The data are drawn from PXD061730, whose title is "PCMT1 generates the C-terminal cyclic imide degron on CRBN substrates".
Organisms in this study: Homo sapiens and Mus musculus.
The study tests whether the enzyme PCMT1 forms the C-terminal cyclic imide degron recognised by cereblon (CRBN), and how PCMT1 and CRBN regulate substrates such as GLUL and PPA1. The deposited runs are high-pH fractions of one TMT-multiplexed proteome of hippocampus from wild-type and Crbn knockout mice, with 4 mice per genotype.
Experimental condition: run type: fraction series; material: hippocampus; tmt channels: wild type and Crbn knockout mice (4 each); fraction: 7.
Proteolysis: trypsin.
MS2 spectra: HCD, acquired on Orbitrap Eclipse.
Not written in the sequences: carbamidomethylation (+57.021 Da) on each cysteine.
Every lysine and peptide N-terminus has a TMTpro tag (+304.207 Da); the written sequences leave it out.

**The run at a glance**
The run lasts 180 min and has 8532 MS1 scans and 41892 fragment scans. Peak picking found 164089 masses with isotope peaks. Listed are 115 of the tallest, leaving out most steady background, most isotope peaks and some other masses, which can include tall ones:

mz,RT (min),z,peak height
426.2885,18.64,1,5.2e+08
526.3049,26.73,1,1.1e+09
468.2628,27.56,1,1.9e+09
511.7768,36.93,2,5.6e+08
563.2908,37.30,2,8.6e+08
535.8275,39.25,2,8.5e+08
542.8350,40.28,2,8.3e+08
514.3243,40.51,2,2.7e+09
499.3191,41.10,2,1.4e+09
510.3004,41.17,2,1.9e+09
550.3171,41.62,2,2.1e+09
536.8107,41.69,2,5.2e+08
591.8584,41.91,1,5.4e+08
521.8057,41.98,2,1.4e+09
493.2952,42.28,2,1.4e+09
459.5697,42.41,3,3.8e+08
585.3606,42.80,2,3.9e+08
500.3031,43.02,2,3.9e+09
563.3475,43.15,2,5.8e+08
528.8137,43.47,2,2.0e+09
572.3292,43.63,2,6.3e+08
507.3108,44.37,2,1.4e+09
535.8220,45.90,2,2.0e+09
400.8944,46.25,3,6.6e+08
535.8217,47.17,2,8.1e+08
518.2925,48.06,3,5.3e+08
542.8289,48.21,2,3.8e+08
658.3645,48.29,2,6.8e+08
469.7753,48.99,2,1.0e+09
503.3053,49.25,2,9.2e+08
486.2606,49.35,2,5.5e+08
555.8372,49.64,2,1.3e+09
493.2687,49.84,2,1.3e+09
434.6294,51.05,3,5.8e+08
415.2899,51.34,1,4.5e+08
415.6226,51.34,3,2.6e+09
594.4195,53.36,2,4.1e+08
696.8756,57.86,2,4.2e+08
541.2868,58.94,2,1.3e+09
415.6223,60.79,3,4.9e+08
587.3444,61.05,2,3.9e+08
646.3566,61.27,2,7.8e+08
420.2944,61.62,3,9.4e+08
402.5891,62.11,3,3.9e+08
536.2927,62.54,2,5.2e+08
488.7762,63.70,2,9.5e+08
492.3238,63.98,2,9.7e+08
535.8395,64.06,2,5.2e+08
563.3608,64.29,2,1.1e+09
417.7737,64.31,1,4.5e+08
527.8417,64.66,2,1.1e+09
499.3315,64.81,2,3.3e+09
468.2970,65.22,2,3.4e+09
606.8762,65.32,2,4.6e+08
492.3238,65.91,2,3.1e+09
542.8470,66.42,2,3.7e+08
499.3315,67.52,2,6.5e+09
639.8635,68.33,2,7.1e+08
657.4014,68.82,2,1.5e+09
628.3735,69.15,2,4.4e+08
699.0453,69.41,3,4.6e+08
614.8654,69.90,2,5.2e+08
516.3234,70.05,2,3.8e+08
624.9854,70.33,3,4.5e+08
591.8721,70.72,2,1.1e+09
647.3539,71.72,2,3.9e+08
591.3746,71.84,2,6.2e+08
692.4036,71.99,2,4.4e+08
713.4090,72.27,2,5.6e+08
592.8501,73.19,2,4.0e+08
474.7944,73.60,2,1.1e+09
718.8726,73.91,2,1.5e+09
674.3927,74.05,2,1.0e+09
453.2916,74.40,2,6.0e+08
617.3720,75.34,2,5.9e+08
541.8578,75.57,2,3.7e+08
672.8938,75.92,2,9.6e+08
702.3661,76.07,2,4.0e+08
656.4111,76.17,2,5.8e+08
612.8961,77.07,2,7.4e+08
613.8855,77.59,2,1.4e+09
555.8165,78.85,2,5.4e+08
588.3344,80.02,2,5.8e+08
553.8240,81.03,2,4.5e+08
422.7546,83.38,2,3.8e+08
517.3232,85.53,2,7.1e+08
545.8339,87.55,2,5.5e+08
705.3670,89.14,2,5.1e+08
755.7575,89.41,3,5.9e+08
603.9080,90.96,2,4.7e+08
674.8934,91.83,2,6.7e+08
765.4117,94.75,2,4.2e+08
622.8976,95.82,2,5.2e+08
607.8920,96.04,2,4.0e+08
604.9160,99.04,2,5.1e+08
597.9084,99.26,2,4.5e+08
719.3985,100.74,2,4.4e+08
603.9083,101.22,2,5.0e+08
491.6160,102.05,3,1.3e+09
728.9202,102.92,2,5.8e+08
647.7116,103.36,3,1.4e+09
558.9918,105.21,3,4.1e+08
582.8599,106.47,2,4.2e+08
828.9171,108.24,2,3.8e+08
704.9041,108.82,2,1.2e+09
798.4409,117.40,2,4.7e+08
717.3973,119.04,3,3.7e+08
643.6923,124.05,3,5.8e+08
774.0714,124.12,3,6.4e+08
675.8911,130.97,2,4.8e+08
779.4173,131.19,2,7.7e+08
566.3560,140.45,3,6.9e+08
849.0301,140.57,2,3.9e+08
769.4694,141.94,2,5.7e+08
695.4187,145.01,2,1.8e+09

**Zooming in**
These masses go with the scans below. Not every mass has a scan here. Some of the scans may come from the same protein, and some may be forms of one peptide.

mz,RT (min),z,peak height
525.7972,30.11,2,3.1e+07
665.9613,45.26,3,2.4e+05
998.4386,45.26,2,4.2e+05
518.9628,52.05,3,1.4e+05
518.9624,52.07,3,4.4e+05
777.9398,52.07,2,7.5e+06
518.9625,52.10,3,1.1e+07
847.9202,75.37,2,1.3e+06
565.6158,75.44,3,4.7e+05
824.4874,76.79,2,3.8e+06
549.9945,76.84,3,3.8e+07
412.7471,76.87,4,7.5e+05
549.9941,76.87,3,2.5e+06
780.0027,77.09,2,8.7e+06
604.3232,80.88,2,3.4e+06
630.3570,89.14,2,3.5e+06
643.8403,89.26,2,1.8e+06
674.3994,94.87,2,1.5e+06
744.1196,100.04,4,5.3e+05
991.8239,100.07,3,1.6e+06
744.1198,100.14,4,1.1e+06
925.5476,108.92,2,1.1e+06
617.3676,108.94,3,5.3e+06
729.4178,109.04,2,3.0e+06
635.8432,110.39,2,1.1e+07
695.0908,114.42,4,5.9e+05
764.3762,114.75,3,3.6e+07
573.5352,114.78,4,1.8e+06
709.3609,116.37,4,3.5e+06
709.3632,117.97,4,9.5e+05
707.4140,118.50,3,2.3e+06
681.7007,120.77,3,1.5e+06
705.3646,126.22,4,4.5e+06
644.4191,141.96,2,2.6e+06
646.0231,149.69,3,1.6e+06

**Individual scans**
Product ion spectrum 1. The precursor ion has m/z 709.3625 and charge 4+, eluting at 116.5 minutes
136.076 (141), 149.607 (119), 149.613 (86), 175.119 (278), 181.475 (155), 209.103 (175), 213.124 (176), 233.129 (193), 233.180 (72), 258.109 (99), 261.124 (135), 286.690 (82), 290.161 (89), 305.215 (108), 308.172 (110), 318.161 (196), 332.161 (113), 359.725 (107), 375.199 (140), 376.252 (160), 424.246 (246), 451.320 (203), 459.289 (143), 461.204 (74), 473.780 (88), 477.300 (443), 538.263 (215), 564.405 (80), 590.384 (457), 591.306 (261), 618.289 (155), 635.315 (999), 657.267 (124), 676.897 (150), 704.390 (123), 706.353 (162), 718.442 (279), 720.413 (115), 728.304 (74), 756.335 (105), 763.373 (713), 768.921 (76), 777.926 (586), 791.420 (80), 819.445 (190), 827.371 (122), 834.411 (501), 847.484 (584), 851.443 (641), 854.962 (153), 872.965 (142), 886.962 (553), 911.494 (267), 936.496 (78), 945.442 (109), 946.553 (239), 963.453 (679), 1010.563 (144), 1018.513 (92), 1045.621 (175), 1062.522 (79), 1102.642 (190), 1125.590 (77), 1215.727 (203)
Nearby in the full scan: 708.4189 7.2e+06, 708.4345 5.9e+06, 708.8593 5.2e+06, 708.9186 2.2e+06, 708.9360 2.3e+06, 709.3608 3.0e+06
Top hit: ATLQEVVGLHSDM(+15.99)AVEAGAPYAER (high)
Source protein: a variant or close relative of Immunoglobulin superfamily member 8 (Igsf8, Q8R366)
Peak assignments: imm Y (136.076), y1 (175.119), int QE (258.109), y4-17^2 (261.124), tag ion (305.215), int GLH (308.172), y5^2 (318.161), int APY (332.161), y3 (375.199), b1 (376.252), b2-18 (459.289), int PYAE (461.204), b2 (477.300), y4 (538.263), b3 (590.384), y5-17 (618.289), y5 (635.315), b10^2 (676.897), y6 (706.353), b4 (718.442), b11^2 (720.413), y7 (763.373), b12-18^2 (768.921), b12^2 (777.926), y8 (834.411), b5 (847.484), b13^2 (851.443), b14^2 (886.962), b15^2 (936.496), y9-18 (945.442), b6 (946.553), y9 (963.453), b7 (1045.621), y10 (1062.522), b8 (1102.642), b9 (1215.727)

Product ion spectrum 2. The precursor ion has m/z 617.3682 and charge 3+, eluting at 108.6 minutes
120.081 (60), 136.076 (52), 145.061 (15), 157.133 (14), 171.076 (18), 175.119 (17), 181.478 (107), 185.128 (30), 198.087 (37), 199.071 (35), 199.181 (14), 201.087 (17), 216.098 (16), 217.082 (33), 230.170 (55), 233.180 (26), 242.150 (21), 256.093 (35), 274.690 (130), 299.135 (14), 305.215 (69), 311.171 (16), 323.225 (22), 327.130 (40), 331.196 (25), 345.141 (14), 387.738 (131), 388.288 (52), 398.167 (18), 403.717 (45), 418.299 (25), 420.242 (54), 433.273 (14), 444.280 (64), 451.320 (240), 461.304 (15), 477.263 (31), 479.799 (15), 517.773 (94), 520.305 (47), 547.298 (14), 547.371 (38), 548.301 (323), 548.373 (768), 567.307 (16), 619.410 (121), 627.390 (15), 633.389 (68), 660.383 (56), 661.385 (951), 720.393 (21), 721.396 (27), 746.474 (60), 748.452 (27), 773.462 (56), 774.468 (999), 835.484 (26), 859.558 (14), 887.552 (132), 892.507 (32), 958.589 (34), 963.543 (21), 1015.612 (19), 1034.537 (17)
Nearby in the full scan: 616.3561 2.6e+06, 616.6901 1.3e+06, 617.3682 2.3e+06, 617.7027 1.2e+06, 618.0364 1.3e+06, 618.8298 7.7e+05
Top hit: DGALLIAGSEAPK (high)
Source protein: Potassium voltage-gated channel subfamily KQT member 2 (Kcnq2, Q9Z351)
Peak assignments: int GS (145.061), int AL-28 (157.133), int AL (185.128), int AGS-18 (198.087), int SE-18 (199.071), int EA (201.087), int AGS (216.098), int SE (217.082), int GAL (242.150), y2^2 (274.690), tag ion (305.215), int AGSE (345.141), b1 (420.242), y1 (451.320), b2 (477.263), a3 (520.305), b3 (548.301), y2 (548.373), y3 (619.410), a4 (633.389), b4 (661.385), a5 (746.474), y4 (748.452), b5 (774.468), y5 (835.484), a6 (859.558), b6 (887.552), y6 (892.507), b7 (958.589), y7 (963.543), b8 (1015.612)

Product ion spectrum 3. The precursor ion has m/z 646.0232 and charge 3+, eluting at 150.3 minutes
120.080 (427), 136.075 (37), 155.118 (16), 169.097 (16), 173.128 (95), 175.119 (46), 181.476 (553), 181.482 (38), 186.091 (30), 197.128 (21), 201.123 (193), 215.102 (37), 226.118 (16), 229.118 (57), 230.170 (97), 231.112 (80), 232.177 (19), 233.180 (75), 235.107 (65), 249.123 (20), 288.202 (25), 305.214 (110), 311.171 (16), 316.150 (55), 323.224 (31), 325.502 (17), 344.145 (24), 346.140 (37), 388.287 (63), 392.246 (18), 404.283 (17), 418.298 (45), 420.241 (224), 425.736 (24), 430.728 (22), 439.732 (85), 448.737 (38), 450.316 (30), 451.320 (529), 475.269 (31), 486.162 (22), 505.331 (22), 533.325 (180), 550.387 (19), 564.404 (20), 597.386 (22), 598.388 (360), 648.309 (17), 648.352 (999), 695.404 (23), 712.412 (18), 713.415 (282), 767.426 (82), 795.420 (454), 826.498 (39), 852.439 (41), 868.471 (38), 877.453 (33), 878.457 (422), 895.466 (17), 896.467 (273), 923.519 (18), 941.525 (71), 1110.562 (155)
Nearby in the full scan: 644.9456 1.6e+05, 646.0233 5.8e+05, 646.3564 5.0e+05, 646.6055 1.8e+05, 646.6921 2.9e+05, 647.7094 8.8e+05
Top hit: DLDFTVDLDFK (high)
Source protein: Protein arginine N-methyltransferase 8 (Prmt8, Q6PAK3)
Peak assignments: imm F (120.080), int TV-28 (173.128), int TV (201.123), int VD (215.102), int LD (229.118), int FT-18 (231.112), int FT (249.123), tag ion (305.214), int TVD (316.150), int DLD (344.145), a1 (392.246), b1 (420.241), y1 (451.320), a2 (505.331), b2 (533.325), y2 (598.388), b3 (648.352), y3-18 (695.404), y3 (713.415), a4 (767.426), b4 (795.420), y4 (826.498), a5 (868.471), b5-18 (878.457), b5 (896.467), y5-18 (923.519), y5 (941.525), b7 (1110.562)

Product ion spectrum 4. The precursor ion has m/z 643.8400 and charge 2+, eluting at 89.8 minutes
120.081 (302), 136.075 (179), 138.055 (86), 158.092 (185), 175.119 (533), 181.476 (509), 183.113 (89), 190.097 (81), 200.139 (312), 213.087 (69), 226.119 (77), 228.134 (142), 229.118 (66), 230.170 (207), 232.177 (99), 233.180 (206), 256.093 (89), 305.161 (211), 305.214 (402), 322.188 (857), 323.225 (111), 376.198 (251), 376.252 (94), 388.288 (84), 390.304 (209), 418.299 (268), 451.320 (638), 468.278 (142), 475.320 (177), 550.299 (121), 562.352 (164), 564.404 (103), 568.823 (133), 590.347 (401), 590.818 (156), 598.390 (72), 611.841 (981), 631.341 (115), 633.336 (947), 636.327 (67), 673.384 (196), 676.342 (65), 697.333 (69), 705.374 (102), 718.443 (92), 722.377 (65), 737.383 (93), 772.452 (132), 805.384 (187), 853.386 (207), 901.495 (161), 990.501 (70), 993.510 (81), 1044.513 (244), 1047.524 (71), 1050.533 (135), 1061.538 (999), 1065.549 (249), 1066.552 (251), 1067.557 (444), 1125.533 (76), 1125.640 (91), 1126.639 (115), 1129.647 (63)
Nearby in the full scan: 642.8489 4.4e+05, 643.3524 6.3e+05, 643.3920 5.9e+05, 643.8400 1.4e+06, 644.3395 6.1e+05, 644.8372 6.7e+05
Top hit: IGDM(+15.99)VEFR (high)
Source protein: NADH-cytochrome b5 reductase 1 (Cyb5r1, Q9DB73)
Peak assignments: imm F (120.081), y1-17 (158.092), y1 (175.119), y2-17 (305.161), tag ion (305.214), y2 (322.188), a1 (390.304), b1 (418.299), b2 (475.320), y4 (550.299), a3 (562.352), b3 (590.347), p-64^2 (611.841), y5-64 (633.336), b4-64 (673.384), y5 (697.333), b4 (737.383), b5-64 (772.452), y7-64 (805.384), b6-64 (901.495)

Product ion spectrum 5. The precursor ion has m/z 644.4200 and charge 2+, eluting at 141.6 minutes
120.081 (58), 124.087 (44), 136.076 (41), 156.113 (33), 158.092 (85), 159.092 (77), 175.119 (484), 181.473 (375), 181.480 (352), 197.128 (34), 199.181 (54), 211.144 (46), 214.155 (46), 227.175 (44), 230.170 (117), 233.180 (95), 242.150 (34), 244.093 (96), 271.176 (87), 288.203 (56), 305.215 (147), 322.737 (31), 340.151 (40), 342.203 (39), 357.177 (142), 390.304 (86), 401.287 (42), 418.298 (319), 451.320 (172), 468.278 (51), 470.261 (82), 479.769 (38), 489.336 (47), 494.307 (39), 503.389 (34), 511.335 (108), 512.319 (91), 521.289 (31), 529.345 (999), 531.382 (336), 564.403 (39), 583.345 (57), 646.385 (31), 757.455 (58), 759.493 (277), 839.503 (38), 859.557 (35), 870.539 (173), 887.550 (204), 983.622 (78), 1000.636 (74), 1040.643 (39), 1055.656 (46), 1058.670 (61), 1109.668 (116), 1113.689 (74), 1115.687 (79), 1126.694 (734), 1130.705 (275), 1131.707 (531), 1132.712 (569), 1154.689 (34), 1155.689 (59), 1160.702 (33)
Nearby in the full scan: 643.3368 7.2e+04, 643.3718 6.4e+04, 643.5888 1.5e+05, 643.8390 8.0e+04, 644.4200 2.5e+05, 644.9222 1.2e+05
Top hit: LLIDQLIR (high)
Source protein: Thyrotropin-releasing hormone-degrading ectoenzyme (Trhde, Q8K093)
Peak assignments: y1-17 (158.092), y1 (175.119), y2-17 (271.176), y2 (288.203), tag ion (305.215), int LID (342.203), int IDQ (357.177), a1 (390.304), y3 (401.287), b1 (418.298), int LIDQ (470.261), a2 (503.389), y4-18 (511.335), y4-17 (512.319), y4 (529.345), b2 (531.382), y6 (757.455), b4 (759.493), a5 (859.557), y7 (870.539), b5 (887.550), b6 (1000.636)

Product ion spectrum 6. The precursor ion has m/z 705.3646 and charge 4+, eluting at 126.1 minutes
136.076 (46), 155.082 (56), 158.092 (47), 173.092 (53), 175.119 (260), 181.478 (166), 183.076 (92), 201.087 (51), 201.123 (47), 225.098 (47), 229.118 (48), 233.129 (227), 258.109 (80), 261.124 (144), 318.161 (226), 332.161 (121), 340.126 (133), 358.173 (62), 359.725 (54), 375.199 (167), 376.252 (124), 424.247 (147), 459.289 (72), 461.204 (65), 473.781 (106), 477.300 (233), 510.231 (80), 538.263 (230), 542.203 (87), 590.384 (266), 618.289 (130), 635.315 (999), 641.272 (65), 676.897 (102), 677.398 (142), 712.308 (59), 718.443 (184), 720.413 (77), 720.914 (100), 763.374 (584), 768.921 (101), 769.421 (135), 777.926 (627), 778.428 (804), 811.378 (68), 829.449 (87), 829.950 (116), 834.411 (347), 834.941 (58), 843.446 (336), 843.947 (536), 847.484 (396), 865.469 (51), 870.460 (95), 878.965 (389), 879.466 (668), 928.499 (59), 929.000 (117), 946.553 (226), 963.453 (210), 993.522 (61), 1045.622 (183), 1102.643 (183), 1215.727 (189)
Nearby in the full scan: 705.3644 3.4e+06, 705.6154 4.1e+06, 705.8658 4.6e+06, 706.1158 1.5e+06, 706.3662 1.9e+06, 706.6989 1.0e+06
Against scan 1, the neutral mass is about 15.99 Da lighter. Recurring here: that scan's y1, y3, y4, y5, y5^2, y7, y8 and y9. Moved by the same mass, divided by the ion's charge: scan 1's b13^2 to 843.446, b14^2 to 878.965, b15^2 to 928.499.
Top hit: ATLQEVVGLHSDMAVEAGAPYAER (high)
Source protein: a variant or close relative of Immunoglobulin superfamily member 8 (Igsf8, Q8R366)
Peak assignments: imm Y (136.076), y1-17 (158.092), int EA-28 (173.092), y1 (175.119), int EA-18 (183.076), int EA (201.087), int EV-28 (201.123), int HS (225.098), int EV (229.118), int QE (258.109), y4-17^2 (261.124), y5^2 (318.161), int APY (332.161), int HSD (340.126), y3-17 (358.173), y3 (375.199), b1 (376.252), b2-18 (459.289), int PYAE (461.204), b2 (477.300), y4 (538.263), b3 (590.384), y5-17 (618.289), y5 (635.315), b10^2 (676.897), b10^2+i (677.398), b4 (718.443), b11^2 (720.413), b11^2+i (720.914), y7 (763.374), b12-18^2 (768.921), b12-18^2+i (769.421), b12^2 (777.926), b12^2+i (778.428), y8 (834.411), b13-17^2 (834.941), b13^2 (843.446), b13^2+i (843.947), b5 (847.484), b14^2 (878.965), b14^2+i (879.466), b15^2 (928.499), b15^2+i (929.000), b6 (946.553), y9 (963.453), b7 (1045.622), b8 (1102.643), b9 (1215.727)

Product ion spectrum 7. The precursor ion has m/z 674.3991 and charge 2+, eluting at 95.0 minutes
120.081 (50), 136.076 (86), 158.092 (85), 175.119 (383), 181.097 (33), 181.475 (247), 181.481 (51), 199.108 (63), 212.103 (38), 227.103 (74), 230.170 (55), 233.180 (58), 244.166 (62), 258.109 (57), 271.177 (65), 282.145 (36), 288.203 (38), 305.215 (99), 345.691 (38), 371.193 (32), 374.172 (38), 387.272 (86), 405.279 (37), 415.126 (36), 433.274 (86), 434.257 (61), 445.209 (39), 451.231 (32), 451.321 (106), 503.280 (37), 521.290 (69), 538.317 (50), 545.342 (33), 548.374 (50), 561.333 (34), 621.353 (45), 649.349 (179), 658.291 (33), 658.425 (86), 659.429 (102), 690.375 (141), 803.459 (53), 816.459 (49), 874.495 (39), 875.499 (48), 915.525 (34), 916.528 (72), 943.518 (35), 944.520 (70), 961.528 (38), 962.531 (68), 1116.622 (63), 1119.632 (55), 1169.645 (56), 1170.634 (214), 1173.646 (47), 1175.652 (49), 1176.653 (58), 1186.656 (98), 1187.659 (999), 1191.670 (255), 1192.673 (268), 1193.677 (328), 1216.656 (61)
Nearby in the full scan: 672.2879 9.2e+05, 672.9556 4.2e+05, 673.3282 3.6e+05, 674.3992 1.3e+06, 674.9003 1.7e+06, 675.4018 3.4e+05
Top hit: QQELASVLR (high)
Source protein: Pre-B-cell leukemia transcription factor-interacting protein 1 (Pbxip1, Q3TVI8)
Peak assignments: y1-17 (158.092), y1 (175.119), y2-17 (271.177), y2 (288.203), tag ion (305.215), int QEL (371.193), y3 (387.272), a1 (405.279), b1 (433.274), y5 (545.342), b2 (561.333), y6 (658.425), b3 (690.375), b4 (803.459), b5 (874.495), y8 (915.525), b6-18 (943.518), b6 (961.528)

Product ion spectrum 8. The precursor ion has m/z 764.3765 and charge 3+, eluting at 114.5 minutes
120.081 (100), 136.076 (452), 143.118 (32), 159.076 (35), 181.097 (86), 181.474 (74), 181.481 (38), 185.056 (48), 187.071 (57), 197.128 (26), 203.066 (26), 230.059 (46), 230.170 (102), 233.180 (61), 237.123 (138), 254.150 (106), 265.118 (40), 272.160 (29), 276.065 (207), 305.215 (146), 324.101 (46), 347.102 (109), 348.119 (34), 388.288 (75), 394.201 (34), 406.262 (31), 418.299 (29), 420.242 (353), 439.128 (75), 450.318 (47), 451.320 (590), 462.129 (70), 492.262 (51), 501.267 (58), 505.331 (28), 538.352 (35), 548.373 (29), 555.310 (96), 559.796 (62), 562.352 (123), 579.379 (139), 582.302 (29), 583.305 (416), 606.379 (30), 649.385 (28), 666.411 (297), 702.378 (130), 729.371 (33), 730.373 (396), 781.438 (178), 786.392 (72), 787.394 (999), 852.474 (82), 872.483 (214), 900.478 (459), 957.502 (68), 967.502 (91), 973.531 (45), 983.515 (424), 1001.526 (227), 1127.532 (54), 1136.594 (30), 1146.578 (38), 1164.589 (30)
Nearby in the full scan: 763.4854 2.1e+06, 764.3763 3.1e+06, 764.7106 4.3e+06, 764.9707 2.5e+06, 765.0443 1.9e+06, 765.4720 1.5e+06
Top hit: DYFGLTYCDADSQK (high)
Source protein: Erythrocyte membrane protein band 4.1 like 1 (Epb41l1, E9PV14)
Peak assignments: imm F (120.081), imm Y (136.076), int DA-28 (159.076), int DS-18 (185.056), int DA (187.071), int DS (203.066), int TY-28 (237.123), int GLT-18 (254.150), int TY (265.118), int GLT (272.160), int CD (276.065), tag ion (305.215), int YC (324.101), int CDA (347.102), b1 (420.242), int YCD (439.128), y1 (451.320), int CDAD (462.129), a2 (555.310), y2-17 (562.352), y2 (579.379), b2 (583.305), y3-17 (649.385), y3 (666.411), a3 (702.378), b3 (730.373), y4 (781.438), b4 (787.394), y5 (852.474), a5 (872.483), b5 (900.478), y6 (967.502), a6 (973.531), b6-18 (983.515), b6 (1001.526), y7 (1127.532), a7 (1136.594), b7-18 (1146.578), b7 (1164.589)

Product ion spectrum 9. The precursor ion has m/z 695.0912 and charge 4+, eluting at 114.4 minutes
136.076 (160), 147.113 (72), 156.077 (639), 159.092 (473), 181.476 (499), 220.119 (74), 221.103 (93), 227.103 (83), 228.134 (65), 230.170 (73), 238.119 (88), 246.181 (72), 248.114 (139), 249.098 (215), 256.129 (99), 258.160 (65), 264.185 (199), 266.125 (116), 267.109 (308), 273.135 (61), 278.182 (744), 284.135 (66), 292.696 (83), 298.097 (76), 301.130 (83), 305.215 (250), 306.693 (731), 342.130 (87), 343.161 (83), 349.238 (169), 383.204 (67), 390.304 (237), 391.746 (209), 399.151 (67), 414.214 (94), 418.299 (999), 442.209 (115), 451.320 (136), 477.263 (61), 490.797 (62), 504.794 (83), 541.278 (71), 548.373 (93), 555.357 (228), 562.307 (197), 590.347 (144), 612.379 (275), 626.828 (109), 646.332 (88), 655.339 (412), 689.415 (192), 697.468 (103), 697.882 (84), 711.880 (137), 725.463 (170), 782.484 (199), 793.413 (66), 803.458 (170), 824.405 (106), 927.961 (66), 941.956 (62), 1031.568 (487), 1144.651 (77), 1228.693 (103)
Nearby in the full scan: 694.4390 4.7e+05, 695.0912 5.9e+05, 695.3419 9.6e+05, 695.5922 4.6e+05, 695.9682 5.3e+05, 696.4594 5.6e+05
Top hit: LHGLGPEDEGIYHCAPSAWVQH (high)
Source protein: Immunoglobulin superfamily member 8 (Igsf8, Q8R366)
Peak assignments: imm Y (136.076), y1 (156.077), imm W (159.092), int PE (227.103), int VQ (228.134), int APS-18 (238.119), int APS (256.129), y2-18 (266.125), y2-17 (267.109), int YH-28 (273.135), b2^2 (278.182), y2 (284.135), int HC (298.097), int YH (301.130), tag ion (305.215), b3^2 (306.693), int PED (342.130), y3 (383.204), a1 (390.304), b5^2 (391.746), int GPED (399.151), int IYH (414.214), b1 (418.299), int PSAW (442.209), b7^2 (504.794), int PSAWV (541.278), b2 (555.357), b8^2 (562.307), b3 (612.379), b9^2 (626.828), b10-18^2 (646.332), b10^2 (655.339), a4 (697.468), b11^2 (711.880), b4 (725.463), b5 (782.484), b12^2 (793.413), y7 (824.405), b14^2 (941.956)

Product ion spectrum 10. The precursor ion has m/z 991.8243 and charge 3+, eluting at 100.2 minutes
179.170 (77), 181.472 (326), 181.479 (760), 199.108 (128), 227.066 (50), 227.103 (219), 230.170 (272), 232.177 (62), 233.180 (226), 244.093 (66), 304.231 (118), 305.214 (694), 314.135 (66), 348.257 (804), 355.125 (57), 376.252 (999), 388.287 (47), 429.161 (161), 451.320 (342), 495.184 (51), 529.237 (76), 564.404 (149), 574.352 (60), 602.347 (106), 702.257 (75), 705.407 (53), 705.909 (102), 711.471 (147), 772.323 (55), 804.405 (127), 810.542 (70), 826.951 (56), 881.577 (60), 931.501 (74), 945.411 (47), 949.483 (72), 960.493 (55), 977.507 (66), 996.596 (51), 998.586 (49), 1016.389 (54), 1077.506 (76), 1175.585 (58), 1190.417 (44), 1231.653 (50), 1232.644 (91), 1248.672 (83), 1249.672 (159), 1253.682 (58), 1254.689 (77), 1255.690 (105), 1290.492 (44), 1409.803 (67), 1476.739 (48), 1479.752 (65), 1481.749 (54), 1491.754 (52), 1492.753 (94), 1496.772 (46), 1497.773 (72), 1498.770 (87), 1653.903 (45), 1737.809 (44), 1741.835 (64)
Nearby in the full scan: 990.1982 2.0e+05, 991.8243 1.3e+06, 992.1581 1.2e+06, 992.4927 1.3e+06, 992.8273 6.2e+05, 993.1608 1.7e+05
Top hit: APESDTGDEDQDQERDAVFLK (high)
Source protein: Erythrocyte membrane protein band 4.1 like 1 (Epb41l1, E9PV14)
Peak assignments: tag ion (305.214), int PES (314.135), a1 (348.257), b1 (376.252), int PESD (429.161), y1 (451.320), int DQER (529.237), y2 (564.404), a3 (574.352), b3 (602.347), y9^2 (705.407), y3 (711.471), b5 (804.405), y4 (810.542), y11^2 (826.951), y5 (881.577), y6 (996.596), b8 (1077.506), y9 (1409.803)

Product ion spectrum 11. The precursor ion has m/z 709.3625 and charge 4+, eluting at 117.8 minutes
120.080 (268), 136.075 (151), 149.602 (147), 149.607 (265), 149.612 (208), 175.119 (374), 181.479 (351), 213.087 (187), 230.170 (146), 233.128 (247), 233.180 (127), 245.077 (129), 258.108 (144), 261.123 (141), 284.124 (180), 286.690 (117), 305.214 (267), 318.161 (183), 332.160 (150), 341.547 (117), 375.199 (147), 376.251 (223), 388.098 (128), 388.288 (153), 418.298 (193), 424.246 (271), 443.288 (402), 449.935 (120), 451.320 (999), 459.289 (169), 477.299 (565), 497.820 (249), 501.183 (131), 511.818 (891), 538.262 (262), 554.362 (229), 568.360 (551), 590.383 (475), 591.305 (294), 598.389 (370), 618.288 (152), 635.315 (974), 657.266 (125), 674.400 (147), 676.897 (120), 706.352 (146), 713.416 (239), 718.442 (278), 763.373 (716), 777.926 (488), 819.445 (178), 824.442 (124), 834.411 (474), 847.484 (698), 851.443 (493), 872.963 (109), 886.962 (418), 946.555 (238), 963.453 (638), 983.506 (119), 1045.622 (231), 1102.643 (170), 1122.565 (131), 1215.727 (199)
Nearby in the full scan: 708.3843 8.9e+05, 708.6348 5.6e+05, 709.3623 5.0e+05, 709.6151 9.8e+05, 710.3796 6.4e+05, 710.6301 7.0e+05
The same precursor as scan 1. Shared peaks include scan 1's y3, y4, y5, y5^2, y6, y7, y8 and y9.
Top hit: ATLQEVVGLHSDM(+15.99)AVEAGAPYAER (high)
Source protein: a variant or close relative of Immunoglobulin superfamily member 8 (Igsf8, Q8R366)
Peak assignments: imm Y (136.075), y1 (175.119), int QE (258.108), y4-17^2 (261.123), tag ion (305.214), y5^2 (318.161), int APY (332.160), y3 (375.199), b1 (376.251), b2-18 (459.289), b2 (477.299), y4 (538.262), b3 (590.383), y5-17 (618.288), y5 (635.315), b10^2 (676.897), y6 (706.352), b4 (718.442), y7 (763.373), b12^2 (777.926), y8 (834.411), b5 (847.484), b13^2 (851.443), b14^2 (886.962), b6 (946.555), y9 (963.453), b7 (1045.622), b8 (1102.643), b9 (1215.727)

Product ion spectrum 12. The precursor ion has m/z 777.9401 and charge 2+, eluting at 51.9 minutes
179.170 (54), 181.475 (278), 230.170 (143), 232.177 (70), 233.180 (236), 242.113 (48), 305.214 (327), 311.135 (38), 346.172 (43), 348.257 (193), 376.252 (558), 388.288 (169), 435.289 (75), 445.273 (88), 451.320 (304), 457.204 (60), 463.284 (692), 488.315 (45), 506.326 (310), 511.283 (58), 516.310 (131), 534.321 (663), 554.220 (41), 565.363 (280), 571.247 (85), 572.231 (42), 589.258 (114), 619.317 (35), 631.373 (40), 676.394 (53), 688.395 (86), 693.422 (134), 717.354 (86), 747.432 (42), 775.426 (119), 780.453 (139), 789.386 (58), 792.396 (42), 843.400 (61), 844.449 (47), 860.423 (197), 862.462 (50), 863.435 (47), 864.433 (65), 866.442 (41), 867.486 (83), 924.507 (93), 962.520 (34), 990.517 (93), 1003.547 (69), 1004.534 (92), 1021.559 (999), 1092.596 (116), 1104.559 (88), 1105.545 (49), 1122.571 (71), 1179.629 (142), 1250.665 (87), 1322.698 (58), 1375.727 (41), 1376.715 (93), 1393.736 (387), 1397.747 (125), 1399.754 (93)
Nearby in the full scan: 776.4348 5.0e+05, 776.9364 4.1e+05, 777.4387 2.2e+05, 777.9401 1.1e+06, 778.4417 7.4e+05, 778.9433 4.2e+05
Top hit: ASAPGSSQNK (high)
Source protein: Erythrocyte membrane protein band 4.1 like 1 (Epb41l1, E9PV14)
Peak assignments: int PGS (242.113), tag ion (305.214), a1 (348.257), b1 (376.252), a2 (435.289), b2-18 (445.273), y1 (451.320), int PGSSQ (457.204), b2 (463.284), a3 (506.326), y7^2 (511.283), b3-18 (516.310), b3 (534.321), y2 (565.363), int PGSSQN (571.247), b4 (631.373), y3-17 (676.394), b5 (688.395), y3 (693.422), a6 (747.432), b6 (775.426), y4 (780.453), b7-18 (844.449), b7 (862.462), y5 (867.486), y6 (924.507), a8 (962.520), b8 (990.517), y7-18 (1003.547), y7-17 (1004.534), y7 (1021.559), y8 (1092.596), b9 (1104.559), y9 (1179.629)

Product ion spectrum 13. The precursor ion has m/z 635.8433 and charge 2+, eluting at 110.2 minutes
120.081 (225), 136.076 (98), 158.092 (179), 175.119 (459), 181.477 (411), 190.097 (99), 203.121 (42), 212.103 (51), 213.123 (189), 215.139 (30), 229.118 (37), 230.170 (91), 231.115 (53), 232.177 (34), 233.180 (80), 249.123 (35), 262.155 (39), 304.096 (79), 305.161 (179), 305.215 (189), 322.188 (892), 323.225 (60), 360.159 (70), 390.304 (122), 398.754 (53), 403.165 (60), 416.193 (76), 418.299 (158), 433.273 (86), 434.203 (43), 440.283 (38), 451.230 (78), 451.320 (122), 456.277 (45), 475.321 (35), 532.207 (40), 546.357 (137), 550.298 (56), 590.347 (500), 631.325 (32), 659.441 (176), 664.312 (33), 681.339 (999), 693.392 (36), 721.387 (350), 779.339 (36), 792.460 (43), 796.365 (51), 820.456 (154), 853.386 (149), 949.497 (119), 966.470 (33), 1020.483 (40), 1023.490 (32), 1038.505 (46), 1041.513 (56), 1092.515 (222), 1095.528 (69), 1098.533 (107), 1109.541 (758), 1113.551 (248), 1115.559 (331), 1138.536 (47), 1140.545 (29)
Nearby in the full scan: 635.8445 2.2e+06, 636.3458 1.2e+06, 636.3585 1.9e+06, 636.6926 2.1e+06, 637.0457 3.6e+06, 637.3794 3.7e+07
Compared with scan 4, the neutral mass is about 15.99 Da lighter. Shared peaks include scan 4's b1, b2, b3, y1, y2 and y4. Moved by the same mass: scan 4's b4 to 721.387, y5 to 681.339.
Top hit: IGDMVEFR (high)
Source protein: NADH-cytochrome b5 reductase 1 (Cyb5r1, Q9DB73)
Peak assignments: imm F (120.081), y1-17 (158.092), y1 (175.119), int MV-28 (203.121), int VE (229.118), int MV (231.115), int GDM (304.096), y2-17 (305.161), tag ion (305.215), y2 (322.188), int MVE (360.159), a1 (390.304), int GDMV (403.165), b1 (418.299), y3-17 (434.203), y3 (451.230), b2 (475.321), y4 (550.298), b3 (590.347), y5-17 (664.312), y5 (681.339), a4 (693.392), b4 (721.387), y6-17 (779.339), a5 (792.460), y6 (796.365), b5 (820.456), y7 (853.386), b6 (949.497)

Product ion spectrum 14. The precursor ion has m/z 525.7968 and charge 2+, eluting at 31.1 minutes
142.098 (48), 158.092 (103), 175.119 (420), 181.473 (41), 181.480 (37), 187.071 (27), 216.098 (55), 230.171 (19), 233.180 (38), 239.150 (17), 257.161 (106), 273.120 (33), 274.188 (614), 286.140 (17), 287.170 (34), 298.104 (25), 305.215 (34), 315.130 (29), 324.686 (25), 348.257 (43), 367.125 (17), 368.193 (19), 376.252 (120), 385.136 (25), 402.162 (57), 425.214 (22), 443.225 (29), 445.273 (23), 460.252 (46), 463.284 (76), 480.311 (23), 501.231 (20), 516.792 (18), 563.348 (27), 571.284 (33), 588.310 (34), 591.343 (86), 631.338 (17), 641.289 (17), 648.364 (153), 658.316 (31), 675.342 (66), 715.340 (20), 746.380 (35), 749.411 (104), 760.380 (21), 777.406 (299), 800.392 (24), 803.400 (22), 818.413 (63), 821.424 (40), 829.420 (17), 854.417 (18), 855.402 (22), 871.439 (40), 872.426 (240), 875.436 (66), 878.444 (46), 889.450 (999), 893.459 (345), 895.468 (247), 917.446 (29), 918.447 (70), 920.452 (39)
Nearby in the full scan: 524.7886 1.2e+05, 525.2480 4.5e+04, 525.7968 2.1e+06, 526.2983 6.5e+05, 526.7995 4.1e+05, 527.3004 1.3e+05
Top hit: ASQGEVR (high)
Source protein: Erythrocyte membrane protein band 4.1 like 1 (Epb41l1, E9PV14)
Peak assignments: y1-17 (158.092), y1 (175.119), int GE (187.071), int SQ (216.098), y2-17 (257.161), int SQG (273.120), y2 (274.188), int GEV (286.140), tag ion (305.215), int QGE (315.130), a1 (348.257), b1 (376.252), int SQGE (402.162), y4-17 (443.225), b2-18 (445.273), y4 (460.252), b2 (463.284), p-18^2 (516.792), a3 (563.348), y5-17 (571.284), y5 (588.310), b3 (591.343), b4-17 (631.338), b4 (648.364), y6-17 (658.316), y6 (675.342), a5 (749.411), b5-17 (760.380), b5 (777.406)

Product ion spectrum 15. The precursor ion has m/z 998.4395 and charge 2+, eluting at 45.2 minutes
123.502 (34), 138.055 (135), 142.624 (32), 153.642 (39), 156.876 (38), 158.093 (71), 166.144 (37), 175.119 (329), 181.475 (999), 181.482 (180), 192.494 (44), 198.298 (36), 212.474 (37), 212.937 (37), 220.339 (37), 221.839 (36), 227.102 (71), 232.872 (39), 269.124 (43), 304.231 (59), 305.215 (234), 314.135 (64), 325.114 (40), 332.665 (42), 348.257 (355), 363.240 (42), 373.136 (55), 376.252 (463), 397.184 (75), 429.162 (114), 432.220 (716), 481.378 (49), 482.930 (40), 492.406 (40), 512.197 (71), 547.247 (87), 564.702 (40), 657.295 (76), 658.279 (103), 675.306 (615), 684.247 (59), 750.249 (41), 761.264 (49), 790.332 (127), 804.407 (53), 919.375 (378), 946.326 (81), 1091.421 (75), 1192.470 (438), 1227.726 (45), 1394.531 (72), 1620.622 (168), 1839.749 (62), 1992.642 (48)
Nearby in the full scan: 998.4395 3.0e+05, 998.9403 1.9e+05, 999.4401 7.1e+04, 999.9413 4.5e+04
Against scan 10, the neutral mass is about 977.59 Da lighter. The peaks in common include scan 10's b1 and b5. Shifted by that mass: that scan's y9 to 432.220 (y3 here).
Top hit: APESDTGDEDQDQER (high)
Source protein: Erythrocyte membrane protein band 4.1 like 1 (Epb41l1, E9PV14)
Peak assignments: y1-17 (158.093), y1 (175.119), int PE (227.102), tag ion (305.215), int PES (314.135), a1 (348.257), int EDQ (373.136), b1 (376.252), int PESD (429.162), y3 (432.220), y4 (547.247), y5-18 (657.295), y5-17 (658.279), y5 (675.306), y6 (790.332), b5 (804.407), y7 (919.375), y9 (1091.421), y10 (1192.470), y12 (1394.531), y14 (1620.622)

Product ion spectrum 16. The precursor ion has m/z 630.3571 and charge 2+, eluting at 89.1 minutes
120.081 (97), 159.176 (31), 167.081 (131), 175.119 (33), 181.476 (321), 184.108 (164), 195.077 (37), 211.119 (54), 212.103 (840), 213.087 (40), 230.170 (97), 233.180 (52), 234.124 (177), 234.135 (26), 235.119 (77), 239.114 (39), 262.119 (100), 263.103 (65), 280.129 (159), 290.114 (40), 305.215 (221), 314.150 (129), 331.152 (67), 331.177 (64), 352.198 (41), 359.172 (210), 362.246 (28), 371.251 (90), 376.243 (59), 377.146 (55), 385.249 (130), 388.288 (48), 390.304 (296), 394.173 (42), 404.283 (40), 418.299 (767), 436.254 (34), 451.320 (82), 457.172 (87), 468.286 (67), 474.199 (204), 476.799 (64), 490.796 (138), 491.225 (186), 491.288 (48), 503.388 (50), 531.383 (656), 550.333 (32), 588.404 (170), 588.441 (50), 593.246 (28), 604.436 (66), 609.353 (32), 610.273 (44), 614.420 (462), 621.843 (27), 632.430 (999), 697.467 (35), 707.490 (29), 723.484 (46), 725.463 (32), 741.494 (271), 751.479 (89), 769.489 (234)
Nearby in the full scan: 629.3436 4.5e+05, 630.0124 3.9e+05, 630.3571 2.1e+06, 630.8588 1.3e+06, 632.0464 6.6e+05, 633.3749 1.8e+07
Top hit: IITHPNFN (high)
Source protein: Trypsin (P00761, Sus scrofa), a common contaminant
Peak assignments: imm F (120.081), int PN-28 (184.108), int TH-28 (211.119), int PN (212.103), int HP (235.119), int TH (239.114), y2-18 (262.119), y2-17 (263.103), y2 (280.129), tag ion (305.215), int ITH (352.198), int PNF (359.172), b4-18^2 (376.243), y3-17 (377.146), b4^2 (385.249), a1 (390.304), y3 (394.173), b1 (418.299), y4-17 (474.199), b6^2 (490.796), y4 (491.225), a2 (503.388), b2 (531.383), a3 (604.436), b3-18 (614.420), p-17^2 (621.843), b3 (632.430), a4 (741.494), b4-18 (751.479), b4 (769.489)

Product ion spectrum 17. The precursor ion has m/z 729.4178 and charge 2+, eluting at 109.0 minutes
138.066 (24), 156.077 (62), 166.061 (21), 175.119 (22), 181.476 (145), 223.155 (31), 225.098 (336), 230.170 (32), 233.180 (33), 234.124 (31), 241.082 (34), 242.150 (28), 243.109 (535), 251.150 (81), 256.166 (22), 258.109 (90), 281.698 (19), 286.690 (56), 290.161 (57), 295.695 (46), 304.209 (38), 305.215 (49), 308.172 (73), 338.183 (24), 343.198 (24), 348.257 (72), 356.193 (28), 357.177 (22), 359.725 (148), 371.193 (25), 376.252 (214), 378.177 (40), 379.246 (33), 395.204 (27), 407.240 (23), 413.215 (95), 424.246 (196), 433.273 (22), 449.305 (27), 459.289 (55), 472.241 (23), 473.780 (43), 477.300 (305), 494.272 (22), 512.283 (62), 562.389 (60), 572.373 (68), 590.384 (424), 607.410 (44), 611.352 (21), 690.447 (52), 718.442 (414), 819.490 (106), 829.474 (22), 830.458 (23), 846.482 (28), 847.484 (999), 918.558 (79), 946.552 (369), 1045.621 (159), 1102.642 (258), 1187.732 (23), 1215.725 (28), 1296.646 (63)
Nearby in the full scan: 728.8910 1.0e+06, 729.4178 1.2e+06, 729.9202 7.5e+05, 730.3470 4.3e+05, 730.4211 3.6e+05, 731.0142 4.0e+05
Relative to scan 6, this peptide measures about 1360.61 Da lighter. Recurring here: that scan's b2, b3, b4, b5, b6, b7, b8 and b9.
Top hit: ATLQEVVGLHS (high)
Source protein: a variant or close relative of Immunoglobulin superfamily member 8 (Igsf8, Q8R366)
Peak assignments: int LH-28 (223.155), y2-18 (225.098), int LQ (242.150), y2 (243.109), int LH (251.150), int VVG (256.166), int QE (258.109), tag ion (305.215), int GLH (308.172), y3-18 (338.183), int TLQ (343.198), a1 (348.257), y3 (356.193), int QEV (357.177), int LQE (371.193), b1 (376.252), y4-18 (395.204), int VGLH (407.240), y4 (413.215), a2 (449.305), b2-18 (459.289), int TLQE (472.241), b2 (477.300), y5-18 (494.272), y5 (512.283), a3 (562.389), b3-18 (572.373), b3 (590.384), y6 (611.352), a4 (690.447), b4 (718.442), a5 (819.490), b5-18 (829.474), b5-17 (830.458), b5 (847.484), a6 (918.558), b6 (946.552), b7 (1045.621), b8 (1102.642), a9 (1187.732), b9 (1215.725)

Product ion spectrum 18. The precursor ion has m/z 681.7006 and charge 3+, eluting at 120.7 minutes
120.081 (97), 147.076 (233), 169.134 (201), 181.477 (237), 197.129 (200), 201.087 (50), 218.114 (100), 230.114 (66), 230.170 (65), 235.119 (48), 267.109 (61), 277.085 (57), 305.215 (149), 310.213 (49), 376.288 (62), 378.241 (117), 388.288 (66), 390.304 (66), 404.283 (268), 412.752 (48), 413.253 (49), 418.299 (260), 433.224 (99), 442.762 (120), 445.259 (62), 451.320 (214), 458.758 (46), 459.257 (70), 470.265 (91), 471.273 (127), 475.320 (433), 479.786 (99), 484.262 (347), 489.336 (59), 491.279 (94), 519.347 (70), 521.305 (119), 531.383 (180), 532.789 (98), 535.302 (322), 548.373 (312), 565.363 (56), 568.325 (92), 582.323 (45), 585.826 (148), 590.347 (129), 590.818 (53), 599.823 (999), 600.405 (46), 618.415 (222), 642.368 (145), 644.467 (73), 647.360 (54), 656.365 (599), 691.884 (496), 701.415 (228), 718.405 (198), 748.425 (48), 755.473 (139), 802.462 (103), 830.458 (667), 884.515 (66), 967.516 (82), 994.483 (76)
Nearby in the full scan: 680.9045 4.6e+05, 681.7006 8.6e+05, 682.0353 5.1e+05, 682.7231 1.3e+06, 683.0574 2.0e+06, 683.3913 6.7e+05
Top hit: LTVHEGQELALGCLAQ (high)
Source protein: Immunoglobulin superfamily member 8 (Igsf8, Q8R366)
Peak assignments: y1 (147.076), y2-17 (201.087), y2 (218.114), int HE (267.109), tag ion (305.215), b4^2 (378.241), a1 (390.304), b1 (418.299), b5^2 (442.762), b6^2 (471.273), b2 (519.347), b7^2 (535.302), b8-18^2 (590.818), b8^2 (599.823), b3-18 (600.405), b3 (618.415), b9-18^2 (647.360), b9^2 (656.365), b10^2 (691.884), b11^2 (748.425), b4 (755.473), b5 (884.515)

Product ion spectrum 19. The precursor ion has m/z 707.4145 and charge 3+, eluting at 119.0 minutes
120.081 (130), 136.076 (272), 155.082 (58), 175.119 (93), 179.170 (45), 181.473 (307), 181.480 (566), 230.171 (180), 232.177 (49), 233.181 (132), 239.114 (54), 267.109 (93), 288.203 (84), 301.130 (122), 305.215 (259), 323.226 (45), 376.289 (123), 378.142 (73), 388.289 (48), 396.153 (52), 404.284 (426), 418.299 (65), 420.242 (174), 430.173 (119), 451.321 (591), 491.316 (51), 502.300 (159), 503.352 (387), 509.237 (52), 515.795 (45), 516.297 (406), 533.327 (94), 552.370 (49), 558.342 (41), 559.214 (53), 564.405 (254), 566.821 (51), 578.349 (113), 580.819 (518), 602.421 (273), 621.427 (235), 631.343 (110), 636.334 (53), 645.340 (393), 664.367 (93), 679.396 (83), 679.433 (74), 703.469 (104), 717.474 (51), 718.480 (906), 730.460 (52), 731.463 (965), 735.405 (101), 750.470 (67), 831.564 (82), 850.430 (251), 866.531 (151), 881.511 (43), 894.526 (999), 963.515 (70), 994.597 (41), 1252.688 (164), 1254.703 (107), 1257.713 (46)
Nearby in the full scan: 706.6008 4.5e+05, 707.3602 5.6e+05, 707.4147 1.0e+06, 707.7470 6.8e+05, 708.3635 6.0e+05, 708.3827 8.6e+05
Top hit: VVVEYHEELPGLK (high)
Source protein: Nuclear cap-binding protein subunit 3 (Ncbp3, Q8BZR9)
Peak assignments: imm Y (136.076), int PG (155.082), int HE-28 (239.114), int HE (267.109), int YH (301.130), tag ion (305.215), a1 (376.289), int HEE-18 (378.142), int HEE (396.153), b1 (404.284), int EYH (430.173), y1 (451.321), b2 (503.352), int HEEL (509.237), b6^2 (516.297), int EYHE (559.214), y2 (564.405), b7^2 (580.819), b3 (602.421), y3 (621.427), b8-18^2 (636.334), b8^2 (645.340), a4 (703.469), y4 (718.480), b4 (731.463), y5 (831.564), a5 (866.531), b5 (894.526)

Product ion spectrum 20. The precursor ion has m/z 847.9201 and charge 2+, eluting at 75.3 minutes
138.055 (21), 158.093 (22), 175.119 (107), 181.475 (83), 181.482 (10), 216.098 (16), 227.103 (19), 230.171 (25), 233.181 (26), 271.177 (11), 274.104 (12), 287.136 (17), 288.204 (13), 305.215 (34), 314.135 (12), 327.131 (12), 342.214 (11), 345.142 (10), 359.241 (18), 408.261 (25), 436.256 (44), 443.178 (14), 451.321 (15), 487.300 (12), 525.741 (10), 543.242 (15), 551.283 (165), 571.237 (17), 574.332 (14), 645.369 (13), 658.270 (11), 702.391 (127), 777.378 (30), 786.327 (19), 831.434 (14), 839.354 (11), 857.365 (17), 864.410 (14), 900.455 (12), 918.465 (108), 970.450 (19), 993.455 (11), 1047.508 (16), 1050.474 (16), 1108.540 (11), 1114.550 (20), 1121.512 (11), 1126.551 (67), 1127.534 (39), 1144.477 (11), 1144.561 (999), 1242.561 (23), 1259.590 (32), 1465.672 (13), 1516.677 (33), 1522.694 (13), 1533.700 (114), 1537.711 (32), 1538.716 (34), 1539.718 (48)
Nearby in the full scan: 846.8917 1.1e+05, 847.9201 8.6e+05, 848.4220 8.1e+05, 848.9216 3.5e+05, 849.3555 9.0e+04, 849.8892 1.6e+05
Top hit: MDPESEGASQALR (high)
Source protein: Pre-B-cell leukemia transcription factor-interacting protein 1 (Pbxip1, Q3TVI8)
Peak assignments: y1-17 (158.093), y1 (175.119), int SQ (216.098), int PE (227.103), y2-17 (271.177), int SEG (274.104), int ASQ (287.136), y2 (288.204), tag ion (305.215), int PES (314.135), y3-17 (342.214), int SEGA (345.142), y3 (359.241), a1 (408.261), b1 (436.256), int PESE (443.178), y4 (487.300), b2 (551.283), int PESEGA (571.237), y5 (574.332), y6 (645.369), y7 (702.391), b4 (777.378), y8 (831.434), b5 (864.410), y9-18 (900.455), y9 (918.465), b6 (993.455), y10 (1047.508), b7 (1050.474), b8 (1121.512), y11-18 (1126.551), y11-17 (1127.534), y11 (1144.561), y12-17 (1242.561), y12 (1259.590)

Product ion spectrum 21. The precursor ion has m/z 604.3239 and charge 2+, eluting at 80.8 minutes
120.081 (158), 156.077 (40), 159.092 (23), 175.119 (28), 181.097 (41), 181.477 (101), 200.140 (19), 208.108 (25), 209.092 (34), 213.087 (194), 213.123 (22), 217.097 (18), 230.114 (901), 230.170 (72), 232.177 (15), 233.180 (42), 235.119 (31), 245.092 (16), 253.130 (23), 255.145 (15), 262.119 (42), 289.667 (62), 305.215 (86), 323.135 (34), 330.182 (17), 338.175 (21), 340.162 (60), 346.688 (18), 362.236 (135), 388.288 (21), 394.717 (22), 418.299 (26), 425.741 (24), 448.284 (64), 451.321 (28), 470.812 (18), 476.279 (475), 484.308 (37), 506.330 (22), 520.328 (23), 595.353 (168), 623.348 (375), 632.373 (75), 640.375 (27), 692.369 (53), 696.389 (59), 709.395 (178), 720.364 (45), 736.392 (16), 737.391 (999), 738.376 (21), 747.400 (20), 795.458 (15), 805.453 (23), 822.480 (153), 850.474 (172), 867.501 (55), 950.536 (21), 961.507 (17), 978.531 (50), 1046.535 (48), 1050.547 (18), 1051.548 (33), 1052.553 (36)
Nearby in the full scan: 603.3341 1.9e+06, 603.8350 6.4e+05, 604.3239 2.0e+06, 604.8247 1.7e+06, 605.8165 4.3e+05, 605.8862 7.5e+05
Top hit: GNFNIQPN (high)
Source protein: NADH-cytochrome b5 reductase 1 (Cyb5r1, Q9DB73)
Peak assignments: imm F (120.081), y2-17 (213.087), y2 (230.114), int NF (262.119), tag ion (305.215), y3-18 (340.162), b1 (362.236), a2 (448.284), b2 (476.279), a3 (595.353), b3 (623.348), a4 (709.395), b4-17 (720.364), b4 (737.391), a5 (822.480), b5 (850.474), a6 (950.536), b6-17 (961.507), b6 (978.531)

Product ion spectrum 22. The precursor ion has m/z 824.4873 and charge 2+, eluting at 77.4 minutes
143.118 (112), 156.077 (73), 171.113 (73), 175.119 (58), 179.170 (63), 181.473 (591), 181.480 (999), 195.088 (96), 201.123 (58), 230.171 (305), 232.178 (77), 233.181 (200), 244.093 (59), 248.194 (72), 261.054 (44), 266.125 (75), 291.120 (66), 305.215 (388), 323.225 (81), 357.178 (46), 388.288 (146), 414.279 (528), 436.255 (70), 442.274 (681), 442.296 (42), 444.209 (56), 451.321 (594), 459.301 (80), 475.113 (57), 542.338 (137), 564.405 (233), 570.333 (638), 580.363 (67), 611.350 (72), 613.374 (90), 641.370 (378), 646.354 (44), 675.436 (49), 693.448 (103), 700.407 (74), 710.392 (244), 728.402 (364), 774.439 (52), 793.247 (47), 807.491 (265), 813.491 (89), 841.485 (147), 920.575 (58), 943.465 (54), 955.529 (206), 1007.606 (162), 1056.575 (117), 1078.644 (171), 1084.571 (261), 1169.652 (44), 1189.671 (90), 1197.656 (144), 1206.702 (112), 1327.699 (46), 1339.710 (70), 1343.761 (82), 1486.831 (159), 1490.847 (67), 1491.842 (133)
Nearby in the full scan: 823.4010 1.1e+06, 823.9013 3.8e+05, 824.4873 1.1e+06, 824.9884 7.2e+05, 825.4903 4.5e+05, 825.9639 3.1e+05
Top hit: HQASINELK (high)
Source protein: Erythrocyte membrane protein band 4.1 like 1 (Epb41l1, E9PV14)
Peak assignments: int SI (201.123), int NE (244.093), tag ion (305.215), int INE (357.178), a1 (414.279), b1 (442.274), int SINE (444.209), y1 (451.321), a2 (542.338), y2 (564.405), b2 (570.333), a3 (613.374), b3 (641.370), y3-18 (675.436), y3 (693.448), a4 (700.407), b4-18 (710.392), b4 (728.402), y4 (807.491), a5 (813.491), b5 (841.485), y5 (920.575), b6 (955.529), y6 (1007.606), a7 (1056.575), y7 (1078.644), b7 (1084.571), y8-17 (1189.671), b8 (1197.656), y8 (1206.702)

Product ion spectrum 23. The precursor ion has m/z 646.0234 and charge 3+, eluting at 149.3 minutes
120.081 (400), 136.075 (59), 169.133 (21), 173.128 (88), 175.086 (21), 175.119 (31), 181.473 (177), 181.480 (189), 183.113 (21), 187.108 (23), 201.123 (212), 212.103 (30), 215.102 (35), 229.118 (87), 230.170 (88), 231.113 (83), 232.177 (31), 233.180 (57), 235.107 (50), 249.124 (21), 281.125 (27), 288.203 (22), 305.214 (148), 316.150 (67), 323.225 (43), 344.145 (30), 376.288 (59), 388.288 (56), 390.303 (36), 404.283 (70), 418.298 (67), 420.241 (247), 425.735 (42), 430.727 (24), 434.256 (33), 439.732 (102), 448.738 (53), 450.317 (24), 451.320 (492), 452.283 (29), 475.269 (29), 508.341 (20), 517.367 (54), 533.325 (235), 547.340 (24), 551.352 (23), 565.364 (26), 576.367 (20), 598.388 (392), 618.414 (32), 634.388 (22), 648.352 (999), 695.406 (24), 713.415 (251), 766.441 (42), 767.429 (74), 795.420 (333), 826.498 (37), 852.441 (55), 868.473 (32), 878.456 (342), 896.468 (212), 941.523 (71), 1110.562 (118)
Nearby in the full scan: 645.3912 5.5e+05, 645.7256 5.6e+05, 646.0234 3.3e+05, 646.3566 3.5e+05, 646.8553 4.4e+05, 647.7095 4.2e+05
Same precursor as scan 3. The peaks in common include that scan's b4, b5, b7, y1, y2, y3, y4 and y5.
Top hit: DLDFTVDLDFK (high)
Source protein: Protein arginine N-methyltransferase 8 (Prmt8, Q6PAK3)
Peak assignments: imm F (120.081), int TV-28 (173.128), int TV-18 (183.113), int VD-28 (187.108), int TV (201.123), int VD (215.102), int LD (229.118), int FT-18 (231.113), int FT (249.124), tag ion (305.214), int TVD (316.150), int DLD (344.145), b1 (420.241), y1 (451.320), b2 (533.325), y2 (598.388), b3 (648.352), y3-18 (695.406), y3 (713.415), a4 (767.429), b4 (795.420), y4 (826.498), a5 (868.473), b5-18 (878.456), b5 (896.468), y5 (941.523), b7 (1110.562)

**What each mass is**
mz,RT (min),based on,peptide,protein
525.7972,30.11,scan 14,ASQGEVR,Epb41l1
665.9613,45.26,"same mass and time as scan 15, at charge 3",APESDTGDEDQDQER,Epb41l1
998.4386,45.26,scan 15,APESDTGDEDQDQER,Epb41l1
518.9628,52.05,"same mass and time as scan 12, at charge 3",ASAPGSSQNK,Epb41l1
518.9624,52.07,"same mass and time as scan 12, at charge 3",ASAPGSSQNK,Epb41l1
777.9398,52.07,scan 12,ASAPGSSQNK,Epb41l1
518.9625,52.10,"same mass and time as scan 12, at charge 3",ASAPGSSQNK,Epb41l1
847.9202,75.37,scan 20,MDPESEGASQALR,Pbxip1
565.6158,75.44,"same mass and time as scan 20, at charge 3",MDPESEGASQALR,Pbxip1
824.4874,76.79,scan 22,HQASINELK,Epb41l1
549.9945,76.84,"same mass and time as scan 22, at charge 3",HQASINELK,Epb41l1
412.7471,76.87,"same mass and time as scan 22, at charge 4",HQASINELK,Epb41l1
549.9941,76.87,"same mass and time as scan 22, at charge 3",HQASINELK,Epb41l1
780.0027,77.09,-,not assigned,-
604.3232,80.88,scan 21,GNFNIQPN,Cyb5r1
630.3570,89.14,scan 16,IITHPNFN,"Trypsin (P00761) of Sus scrofa, a contaminant"
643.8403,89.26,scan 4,IGDM(+15.99)VEFR,Cyb5r1
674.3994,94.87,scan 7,QQELASVLR,Pbxip1
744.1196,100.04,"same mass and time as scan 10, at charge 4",APESDTGDEDQDQERDAVFLK,Epb41l1
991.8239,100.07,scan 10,APESDTGDEDQDQERDAVFLK,Epb41l1
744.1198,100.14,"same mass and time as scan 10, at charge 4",APESDTGDEDQDQERDAVFLK,Epb41l1
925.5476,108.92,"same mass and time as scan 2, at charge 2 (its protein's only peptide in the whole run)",DGALLIAGSEAPK,Kcnq2 (rests on one peptide)
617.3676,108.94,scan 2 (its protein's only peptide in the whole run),DGALLIAGSEAPK,Kcnq2 (rests on one peptide)
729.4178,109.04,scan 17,ATLQEVVGLHS,a variant or close relative of Igsf8
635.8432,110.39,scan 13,IGDMVEFR,Cyb5r1
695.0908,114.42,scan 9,LHGLGPEDEGIYHCAPSAWVQH,Igsf8
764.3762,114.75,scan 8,DYFGLTYCDADSQK,Epb41l1
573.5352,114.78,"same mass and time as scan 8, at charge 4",DYFGLTYCDADSQK,Epb41l1
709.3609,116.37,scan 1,ATLQEVVGLHSDM(+15.99)AVEAGAPYAER,a variant or close relative of Igsf8
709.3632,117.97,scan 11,ATLQEVVGLHSDM(+15.99)AVEAGAPYAER,a variant or close relative of Igsf8
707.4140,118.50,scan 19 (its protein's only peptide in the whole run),VVVEYHEELPGLK,Ncbp3 (rests on one peptide)
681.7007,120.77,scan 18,LTVHEGQELALGCLAQ,Igsf8
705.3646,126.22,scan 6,ATLQEVVGLHSDMAVEAGAPYAER,a variant or close relative of Igsf8
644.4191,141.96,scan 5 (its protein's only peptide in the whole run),LLIDQLIR,Trhde (rests on one peptide)
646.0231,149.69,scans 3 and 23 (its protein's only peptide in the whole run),DLDFTVDLDFK,Prmt8 (rests on one peptide)

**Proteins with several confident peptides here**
- Scans 1, 6, 9, 11, 17 and 18: 4 peptides of Immunoglobulin superfamily member 8 (Igsf8, Q8R366) or of its close relatives.
- Scans 4, 13 and 21: 2 peptides of NADH-cytochrome b5 reductase 1 (Cyb5r1, Q9DB73). These scans cover residues 140-147 and 159-166 of its 305 residues.
- Scans 7 and 20: 2 peptides of Pre-B-cell leukemia transcription factor-interacting protein 1 (Pbxip1, Q3TVI8). These scans cover residues 30-42 and 608-616 of its 727 residues.
- Scans 8, 10, 12, 14, 15 and 22: 6 peptides of Erythrocyte membrane protein band 4.1 like 1 (Epb41l1, E9PV14). These scans cover residues 136-149, 506-514, 804-813, 1103-1109 and 1252-1272 of its 1556 residues.